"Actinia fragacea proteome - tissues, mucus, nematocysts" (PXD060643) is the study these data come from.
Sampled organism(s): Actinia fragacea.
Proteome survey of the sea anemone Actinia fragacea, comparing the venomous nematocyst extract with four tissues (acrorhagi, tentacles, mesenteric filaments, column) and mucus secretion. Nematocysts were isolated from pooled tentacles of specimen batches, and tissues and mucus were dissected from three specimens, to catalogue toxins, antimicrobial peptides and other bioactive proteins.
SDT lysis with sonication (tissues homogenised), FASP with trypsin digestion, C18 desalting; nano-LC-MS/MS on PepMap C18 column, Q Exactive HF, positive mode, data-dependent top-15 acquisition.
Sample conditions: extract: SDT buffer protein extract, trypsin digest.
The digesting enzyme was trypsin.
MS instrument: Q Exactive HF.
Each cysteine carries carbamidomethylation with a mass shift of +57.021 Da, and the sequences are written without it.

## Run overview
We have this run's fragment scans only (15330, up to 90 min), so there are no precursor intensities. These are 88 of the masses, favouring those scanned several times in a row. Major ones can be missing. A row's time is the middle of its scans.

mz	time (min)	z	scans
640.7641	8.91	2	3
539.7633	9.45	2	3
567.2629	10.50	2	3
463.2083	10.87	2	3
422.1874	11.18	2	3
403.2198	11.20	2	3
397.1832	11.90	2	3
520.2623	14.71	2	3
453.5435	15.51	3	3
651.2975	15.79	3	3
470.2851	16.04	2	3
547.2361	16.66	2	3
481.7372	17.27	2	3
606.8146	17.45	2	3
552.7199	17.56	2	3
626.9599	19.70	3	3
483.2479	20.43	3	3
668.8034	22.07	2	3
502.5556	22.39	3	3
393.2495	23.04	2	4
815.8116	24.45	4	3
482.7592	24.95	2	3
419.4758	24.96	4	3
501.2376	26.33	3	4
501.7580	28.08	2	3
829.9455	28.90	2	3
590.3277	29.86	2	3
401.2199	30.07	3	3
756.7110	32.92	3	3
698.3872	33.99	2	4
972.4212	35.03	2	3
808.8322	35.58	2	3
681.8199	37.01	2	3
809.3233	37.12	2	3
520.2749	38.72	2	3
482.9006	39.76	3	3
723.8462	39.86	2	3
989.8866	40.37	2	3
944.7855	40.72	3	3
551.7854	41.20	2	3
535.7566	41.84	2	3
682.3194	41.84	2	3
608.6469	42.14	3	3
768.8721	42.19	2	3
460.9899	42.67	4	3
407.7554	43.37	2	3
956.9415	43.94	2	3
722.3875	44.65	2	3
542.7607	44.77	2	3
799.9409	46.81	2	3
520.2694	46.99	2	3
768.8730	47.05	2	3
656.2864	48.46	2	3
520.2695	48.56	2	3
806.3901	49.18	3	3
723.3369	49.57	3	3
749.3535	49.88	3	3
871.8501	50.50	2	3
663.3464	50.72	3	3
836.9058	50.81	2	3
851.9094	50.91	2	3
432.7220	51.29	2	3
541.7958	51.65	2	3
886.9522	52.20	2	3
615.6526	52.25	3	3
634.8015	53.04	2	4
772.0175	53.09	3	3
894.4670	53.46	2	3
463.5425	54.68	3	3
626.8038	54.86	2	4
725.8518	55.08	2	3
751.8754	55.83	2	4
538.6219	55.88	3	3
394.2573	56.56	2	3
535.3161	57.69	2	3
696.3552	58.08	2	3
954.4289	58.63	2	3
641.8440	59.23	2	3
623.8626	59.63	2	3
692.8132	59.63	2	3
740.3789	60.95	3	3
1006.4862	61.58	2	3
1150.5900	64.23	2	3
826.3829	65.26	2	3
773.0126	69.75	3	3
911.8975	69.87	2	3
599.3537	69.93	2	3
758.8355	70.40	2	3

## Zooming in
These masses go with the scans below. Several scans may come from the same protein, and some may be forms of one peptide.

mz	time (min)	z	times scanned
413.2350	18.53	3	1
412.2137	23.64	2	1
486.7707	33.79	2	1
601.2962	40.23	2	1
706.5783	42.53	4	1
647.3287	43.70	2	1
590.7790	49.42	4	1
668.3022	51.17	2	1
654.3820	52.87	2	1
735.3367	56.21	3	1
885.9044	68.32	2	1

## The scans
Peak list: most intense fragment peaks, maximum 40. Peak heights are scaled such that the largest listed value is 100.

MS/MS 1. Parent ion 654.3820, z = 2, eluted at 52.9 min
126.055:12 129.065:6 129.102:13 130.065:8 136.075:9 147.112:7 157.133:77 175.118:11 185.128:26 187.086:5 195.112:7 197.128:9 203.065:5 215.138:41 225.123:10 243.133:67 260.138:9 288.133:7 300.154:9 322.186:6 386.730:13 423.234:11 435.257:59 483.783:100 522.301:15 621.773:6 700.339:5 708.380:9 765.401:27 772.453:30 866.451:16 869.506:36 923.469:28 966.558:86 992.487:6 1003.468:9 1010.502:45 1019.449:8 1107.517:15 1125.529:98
Best match: ELVPPPTSLLNK, probability 90%
Fragment assignments:
126.055 12 none
129.065 6 none
129.102 13 y(1)-H2O
130.065 8 none
136.075 9 none
147.112 7 y(1)
157.133 77 none
175.118 11 none
185.128 26 none
187.086 5 none
195.112 7 PP internal
197.128 9 VP internal
203.065 5 none
215.138 41 a(2)
225.123 10 b(2)-H2O
243.133 67 b(2)
260.138 9 none
288.133 7 none
300.154 9 none
322.186 6 none
386.730 13 y(7)²⁺
423.234 11 none
435.257 59 y(8)²⁺
483.783 100 y(9)²⁺
522.301 15 none
621.773 6 none
700.339 5 none
708.380 9 none
765.401 27 none
772.453 30 y(7)
866.451 16 none
869.506 36 y(8)
923.469 28 none
966.558 86 y(9)
992.487 6 none
1003.468 9 none
1010.502 45 none
1019.449 8 none
1107.517 15 none
1125.529 98 none

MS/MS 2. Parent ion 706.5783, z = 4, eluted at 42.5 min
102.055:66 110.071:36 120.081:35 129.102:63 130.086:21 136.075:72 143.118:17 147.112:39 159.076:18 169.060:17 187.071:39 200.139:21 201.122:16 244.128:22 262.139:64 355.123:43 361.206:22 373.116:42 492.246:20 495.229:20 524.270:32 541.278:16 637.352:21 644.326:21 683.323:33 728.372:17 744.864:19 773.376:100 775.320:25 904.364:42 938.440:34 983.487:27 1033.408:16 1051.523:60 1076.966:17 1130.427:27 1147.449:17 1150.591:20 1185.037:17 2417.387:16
Best match: EGGEYKEEENLGNSHVIEGDIYVDK, probability 99%
Fragment assignments:
102.055 66 a(1)
110.071 36 immonium H
120.081 35 none
129.102 63 y(1)-H2O
130.086 21 y(1)-NH3
136.075 72 immonium Y
143.118 17 none
147.112 39 y(1)
159.076 18 a(2)
169.060 17 b(2)-H2O
187.071 39 b(2)
200.139 21 none
201.122 16 none
244.128 22 y(2)-H2O
262.139 64 y(2)
355.123 43 b(4)-H2O
361.206 22 y(3)
373.116 42 none
492.246 20 none
495.229 20 none
524.270 32 y(4)
541.278 16 none
637.352 21 y(5)
644.326 21 y(11)²⁺
683.323 33 none
728.372 17 none
744.864 19 y(13)²⁺
773.376 100 y(14)²⁺
775.320 25 b(7)-H2O
904.364 42 b(8)-H2O
938.440 34 y(8)
983.487 27 none
1033.408 16 b(9)-H2O
1051.523 60 y(9)
1076.966 17 none
1130.427 27 none
1147.449 17 b(10)-H2O
1150.591 20 y(10)
1185.037 17 none
2417.387 16 none

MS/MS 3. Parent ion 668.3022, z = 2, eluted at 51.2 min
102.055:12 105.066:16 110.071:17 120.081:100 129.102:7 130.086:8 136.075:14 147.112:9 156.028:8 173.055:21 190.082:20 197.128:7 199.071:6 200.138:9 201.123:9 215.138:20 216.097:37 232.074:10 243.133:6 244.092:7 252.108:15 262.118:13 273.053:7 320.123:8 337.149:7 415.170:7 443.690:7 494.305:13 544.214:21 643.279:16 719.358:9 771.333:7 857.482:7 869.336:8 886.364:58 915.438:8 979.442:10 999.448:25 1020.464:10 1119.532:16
Best match: NHYEVQDLFNG, probability 99%
Fragment assignments:
102.055 12 immonium E
105.066 16 none
110.071 17 immonium H
120.081 100 immonium F
129.102 7 none
130.086 8 none
136.075 14 immonium Y
147.112 9 none
156.028 8 none
173.055 21 y(2)-NH3
190.082 20 y(2)
197.128 7 none
199.071 6 none
200.138 9 none
201.123 9 none
215.138 20 none
216.097 37 QD-CO internal
232.074 10 none
243.133 6 none
244.092 7 QD internal
252.108 15 b(2)
262.118 13 FN internal
273.053 7 none
320.123 8 y(3)-NH3
337.149 7 y(3)
415.170 7 b(3)
443.690 7 b(7)²⁺
494.305 13 none
544.214 21 b(4)
643.279 16 b(5)
719.358 9 none
771.333 7 b(6)
857.482 7 none
869.336 8 b(7)-NH3
886.364 58 b(7)
915.438 8 none
979.442 10 none
999.448 25 b(8)
1020.464 10 none
1119.532 16 none

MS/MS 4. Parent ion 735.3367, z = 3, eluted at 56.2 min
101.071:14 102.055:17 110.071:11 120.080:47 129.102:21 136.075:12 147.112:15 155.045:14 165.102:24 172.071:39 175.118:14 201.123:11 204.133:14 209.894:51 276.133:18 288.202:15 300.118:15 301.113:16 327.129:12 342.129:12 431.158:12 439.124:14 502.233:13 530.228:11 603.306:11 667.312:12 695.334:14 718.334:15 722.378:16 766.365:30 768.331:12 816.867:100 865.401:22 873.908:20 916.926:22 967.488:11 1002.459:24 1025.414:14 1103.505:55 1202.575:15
Best match: GNEASLPSDMVTHFDADEIR, probability 99%
Fragment assignments:
101.071 14 none
102.055 17 immonium E
110.071 11 immonium H
120.080 47 immonium F
129.102 21 none
136.075 12 none
147.112 15 none
155.045 14 b(2)-NH3
165.102 24 none
172.071 39 b(2)
175.118 14 y(1)
201.123 11 SL internal
204.133 14 none
209.894 51 none
276.133 18 none
288.202 15 y(2)
300.118 15 PSD internal
301.113 16 b(3)
327.129 12 none
342.129 12 none
431.158 12 PSDM internal
439.124 14 none
502.233 13 none
530.228 11 PSDMV internal
603.306 11 y(5)
667.312 12 y(11)²⁺
695.334 14 none
718.334 15 y(6)
722.378 16 none
766.365 30 none
768.331 12 none
816.867 100 y(14)²⁺
865.401 22 y(7)
873.908 20 none
916.926 22 y(16)²⁺
967.488 11 none
1002.459 24 y(8)
1025.414 14 none
1103.505 55 y(9)
1202.575 15 y(10)

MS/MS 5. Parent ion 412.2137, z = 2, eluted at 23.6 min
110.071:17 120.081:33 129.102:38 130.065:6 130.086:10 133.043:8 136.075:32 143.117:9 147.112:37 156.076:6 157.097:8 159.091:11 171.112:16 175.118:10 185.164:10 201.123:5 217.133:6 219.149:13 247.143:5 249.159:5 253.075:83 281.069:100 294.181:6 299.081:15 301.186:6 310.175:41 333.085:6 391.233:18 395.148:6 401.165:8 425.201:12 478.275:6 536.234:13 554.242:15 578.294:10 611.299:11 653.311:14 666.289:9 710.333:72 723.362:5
Best match: LGVEDYK, probability 99%
Fragment assignments:
110.071 17 none
120.081 33 none
129.102 38 y(1)-H2O
130.065 6 none
130.086 10 y(1)-NH3
133.043 8 none
136.075 32 immonium Y
143.117 9 a(2)
147.112 37 y(1)
156.076 6 none
157.097 8 none
159.091 11 none
171.112 16 b(2)
175.118 10 none
185.164 10 none
201.123 5 none
217.133 6 none
219.149 13 none
247.143 5 none
249.159 5 none
253.075 83 none
281.069 100 none
294.181 6 none
299.081 15 none
301.186 6 none
310.175 41 y(2)
333.085 6 none
391.233 18 none
395.148 6 none
401.165 8 GVED internal
425.201 12 y(3)
478.275 6 none
536.234 13 y(4)-H2O
554.242 15 y(4)
578.294 10 none
611.299 11 none
653.311 14 y(5)
666.289 9 none
710.333 72 y(6)
723.362 5 none

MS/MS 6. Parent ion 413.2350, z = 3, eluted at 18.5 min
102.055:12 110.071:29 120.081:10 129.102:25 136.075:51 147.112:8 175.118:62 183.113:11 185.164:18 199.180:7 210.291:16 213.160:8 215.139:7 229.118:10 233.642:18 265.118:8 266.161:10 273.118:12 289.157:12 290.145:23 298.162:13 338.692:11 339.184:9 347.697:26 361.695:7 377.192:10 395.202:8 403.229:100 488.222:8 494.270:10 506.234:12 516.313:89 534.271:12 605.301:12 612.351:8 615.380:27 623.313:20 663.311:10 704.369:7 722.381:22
Best match: HKEVEVIIDR, probability 99%
Fragment assignments:
102.055 12 immonium E
110.071 29 immonium H
120.081 10 none
129.102 25 none
136.075 51 none
147.112 8 none
175.118 62 y(1)
183.113 11 none
185.164 18 VI-CO internal
199.180 7 none
210.291 16 none
213.160 8 VI internal
215.139 7 none
229.118 10 EV internal
233.642 18 none
265.118 8 none
266.161 10 b(2)
273.118 12 y(2)-NH3
289.157 12 none
290.145 23 y(2)
298.162 13 none
338.692 11 none
339.184 9 none
347.697 26 none
361.695 7 b(6)²⁺
377.192 10 b(3)-H2O
395.202 8 b(3)
403.229 100 y(3)
488.222 8 none
494.270 10 b(4)
506.234 12 none
516.313 89 y(4)
534.271 12 none
605.301 12 b(5)-H2O
612.351 8 none
615.380 27 y(5)
623.313 20 b(5)
663.311 10 none
704.369 7 b(6)-H2O
722.381 22 b(6)

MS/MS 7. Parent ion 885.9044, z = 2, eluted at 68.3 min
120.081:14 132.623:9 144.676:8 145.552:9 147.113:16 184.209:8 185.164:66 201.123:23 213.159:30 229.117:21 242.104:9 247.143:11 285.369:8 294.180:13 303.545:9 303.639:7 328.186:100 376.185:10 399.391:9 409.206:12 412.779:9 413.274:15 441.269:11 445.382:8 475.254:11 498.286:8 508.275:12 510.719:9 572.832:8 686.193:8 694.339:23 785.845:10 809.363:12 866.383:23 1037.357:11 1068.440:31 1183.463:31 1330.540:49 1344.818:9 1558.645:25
Best match: VIDIFDSDGN[Deamidated]GEVDFK, probability 99%
Fragment assignments:
120.081 14 immonium F
132.623 9 none
144.676 8 none
145.552 9 none
147.113 16 y(1)
184.209 8 none
185.164 66 a(2)
201.123 23 ID-CO internal
213.159 30 b(2)
229.117 21 ID internal
242.104 9 none
247.143 11 none
285.369 8 none
294.180 13 y(2)
303.545 9 none
303.639 7 none
328.186 100 b(3)
376.185 10 DIF internal
399.391 9 none
409.206 12 y(3)
412.779 9 none
413.274 15 a(4)
441.269 11 b(4)
445.382 8 none
475.254 11 none
498.286 8 none
508.275 12 y(4)
510.719 9 none
572.832 8 none
686.193 8 none
694.339 23 y(6)
785.845 10 none
809.363 12 y(7)
866.383 23 y(8)
1037.357 11 none
1068.440 31 y(10)
1183.463 31 y(11)
1330.540 49 y(12)
1344.818 9 none
1558.645 25 y(14)

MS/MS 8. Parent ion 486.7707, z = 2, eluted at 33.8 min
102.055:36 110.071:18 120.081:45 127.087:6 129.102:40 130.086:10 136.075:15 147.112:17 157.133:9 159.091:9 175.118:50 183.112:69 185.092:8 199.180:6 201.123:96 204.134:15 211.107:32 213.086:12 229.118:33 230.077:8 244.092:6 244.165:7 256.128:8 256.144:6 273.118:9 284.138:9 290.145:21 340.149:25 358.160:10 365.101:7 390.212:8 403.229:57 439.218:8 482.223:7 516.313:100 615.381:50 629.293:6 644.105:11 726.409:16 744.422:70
Relative to scan 6, the neutral mass is about 265.16 Da lighter. Recurring here: that scan's y(1), y(2), y(3), y(4) and y(5). Shifted by that mass: that scan's b(4) to 229.118 (b(2) here), b(5) to 358.160 (b(3) here).
Best match: EVEVIIDR, probability 99%
Fragment assignments:
102.055 36 a(1)
110.071 18 none
120.081 45 none
127.087 6 none
129.102 40 none
130.086 10 none
136.075 15 none
147.112 17 none
157.133 9 none
159.091 9 none
175.118 50 y(1)
183.112 69 none
185.092 8 none
199.180 6 none
201.123 96 a(2)
204.134 15 none
211.107 32 b(2)-H2O
213.086 12 none
229.118 33 b(2)
230.077 8 none
244.092 6 none
244.165 7 none
256.128 8 none
256.144 6 none
273.118 9 y(2)-NH3
284.138 9 none
290.145 21 y(2)
340.149 25 b(3)-H2O
358.160 10 b(3)
365.101 7 none
390.212 8 none
403.229 57 y(3)
439.218 8 b(4)-H2O
482.223 7 none
516.313 100 y(4)
615.381 50 y(5)
629.293 6 none
644.105 11 none
726.409 16 y(6)-H2O
744.422 70 y(6)

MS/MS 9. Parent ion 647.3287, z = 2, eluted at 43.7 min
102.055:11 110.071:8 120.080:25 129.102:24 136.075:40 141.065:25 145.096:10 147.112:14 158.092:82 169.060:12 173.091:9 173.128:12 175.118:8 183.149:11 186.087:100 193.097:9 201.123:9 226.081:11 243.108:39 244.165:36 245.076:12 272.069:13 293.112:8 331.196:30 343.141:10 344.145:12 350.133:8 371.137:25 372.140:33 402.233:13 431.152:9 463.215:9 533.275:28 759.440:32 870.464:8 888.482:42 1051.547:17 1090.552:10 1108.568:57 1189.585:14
Best match: NAGYEIIMASPK, probability 99%
Fragment assignments:
102.055 11 immonium E
110.071 8 none
120.080 25 none
129.102 24 y(1)-H2O
136.075 40 immonium Y
141.065 25 none
145.096 10 none
147.112 14 y(1)
158.092 82 a(2)
169.060 12 b(2)-NH3
173.091 9 none
173.128 12 none
175.118 8 none
183.149 11 none
186.087 100 b(2)
193.097 9 none
201.123 9 none
226.081 11 b(3)-NH3
243.108 39 b(3)
244.165 36 y(2)
245.076 12 none
272.069 13 none
293.112 8 YE internal
331.196 30 y(3)
343.141 10 none
344.145 12 none
350.133 8 GYE internal
371.137 25 none
372.140 33 none
402.233 13 y(4)
431.152 9 none
463.215 9 GYEI internal
533.275 28 y(5)
759.440 32 y(7)
870.464 8 y(8)-H2O
888.482 42 y(8)
1051.547 17 y(9)
1090.552 10 y(10)-H2O
1108.568 57 y(10)
1189.585 14 none

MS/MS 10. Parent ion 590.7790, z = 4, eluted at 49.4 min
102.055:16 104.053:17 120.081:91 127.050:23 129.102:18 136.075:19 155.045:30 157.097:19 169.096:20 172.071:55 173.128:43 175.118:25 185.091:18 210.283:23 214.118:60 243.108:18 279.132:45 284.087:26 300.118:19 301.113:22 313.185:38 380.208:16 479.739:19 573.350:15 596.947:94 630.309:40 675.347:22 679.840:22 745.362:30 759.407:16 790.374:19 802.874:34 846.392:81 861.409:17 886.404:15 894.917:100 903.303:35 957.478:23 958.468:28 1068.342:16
Against scan 4, the neutral mass is about 156.10 Da heavier. Recurring here: scan 4's b(2), b(3) and y(1). Shifted by that mass, divided by the ion's charge: that scan's y(5) to 759.407 (y(6) here), y(11)²⁺ to 745.362 (y(12)²⁺ here), y(14)²⁺ to 894.917 (y(15)²⁺ here).
Best match: GNEASLPSDMVTHFDADEIRR, probability 99%
Fragment assignments:
102.055 16 immonium E
104.053 17 immonium M
120.081 91 immonium F
127.050 23 none
129.102 18 none
136.075 19 none
155.045 30 b(2)-NH3
157.097 19 PS-CO internal
169.096 20 none
172.071 55 b(2)
173.128 43 none
175.118 25 y(1)
185.091 18 PS internal
210.283 23 none
214.118 60 none
243.108 18 none
279.132 45 none
284.087 26 b(3)-NH3
300.118 19 PSD internal
301.113 22 b(3)
313.185 38 none
380.208 16 y(6)²⁺
479.739 19 none
573.350 15 y(4)
596.947 94 y(15)³⁺
630.309 40 y(10)²⁺
675.347 22 none
679.840 22 y(11)²⁺
745.362 30 y(12)²⁺
759.407 16 y(6)
790.374 19 none
802.874 34 y(13)²⁺
846.392 81 y(14)²⁺
861.409 17 none
886.404 15 y(15)-NH3²⁺
894.917 100 y(15)²⁺
903.303 35 none
957.478 23 none
958.468 28 none
1068.342 16 none

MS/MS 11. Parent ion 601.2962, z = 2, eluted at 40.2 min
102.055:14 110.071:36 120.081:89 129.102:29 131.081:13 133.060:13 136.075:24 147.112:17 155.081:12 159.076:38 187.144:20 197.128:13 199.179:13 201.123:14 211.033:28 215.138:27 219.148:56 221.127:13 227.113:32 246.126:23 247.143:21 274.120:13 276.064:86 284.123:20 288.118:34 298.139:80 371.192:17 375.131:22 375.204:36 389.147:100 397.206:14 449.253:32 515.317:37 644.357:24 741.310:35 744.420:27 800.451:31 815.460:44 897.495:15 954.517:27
Best match: no peptide assigned

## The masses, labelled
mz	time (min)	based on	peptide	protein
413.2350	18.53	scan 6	HKEVEVIIDR	Protocadherin-like protein (A0A6P8IZC5)
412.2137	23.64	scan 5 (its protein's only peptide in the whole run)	LGVEDYK	von Willebrand factor A domain-containing protein 7-like (A0A6P8J0W6) (rests on one peptide)
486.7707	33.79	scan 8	EVEVIIDR	Protocadherin-like protein (A0A6P8IZC5)
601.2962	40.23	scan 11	unknown	-
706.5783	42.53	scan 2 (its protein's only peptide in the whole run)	EGGEYKEEENLGNSHVIEGDIYVDK	Metalloendopeptidase (A0A6P8HLG2) (rests on one peptide)
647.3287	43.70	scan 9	NAGYEIIMASPK	Glyoxalase 3-like (A0A6P8HEU5)
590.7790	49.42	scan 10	GNEASLPSDMVTHFDADEIRR	Calcineurin subunit B type 1 (A0A6P8HR40)
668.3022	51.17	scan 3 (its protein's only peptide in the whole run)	NHYEVQDLFNG	Heat shock factor protein-like isoform X1 (A0A6P8IV04) (rests on one peptide)
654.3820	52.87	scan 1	ELVPPPTSLLNK	Protocadherin-like protein (A0A6P8IZC5)
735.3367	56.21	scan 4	GNEASLPSDMVTHFDADEIR	Calcineurin subunit B type 1 (A0A6P8HR40)
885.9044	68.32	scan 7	VIDIFDSDGN[Deamidated]GEVDFK	Calcineurin subunit B type 1 (A0A6P8HR40)

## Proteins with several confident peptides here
- Scans 1, 6 and 8: 3 peptides of Protocadherin-like protein (LOC116305383, A0A6P8IZC5, Actinia tenebrosa). These scans cover residues 3701-3710 and 3863-3874 of its 4373 residues.
- Scans 4, 7 and 10: 3 peptides of Calcineurin subunit B type 1 (LOC116295216, A0A6P8HR40, Actinia tenebrosa). These scans cover residues 2-22 and 58-73 of its 170 residues.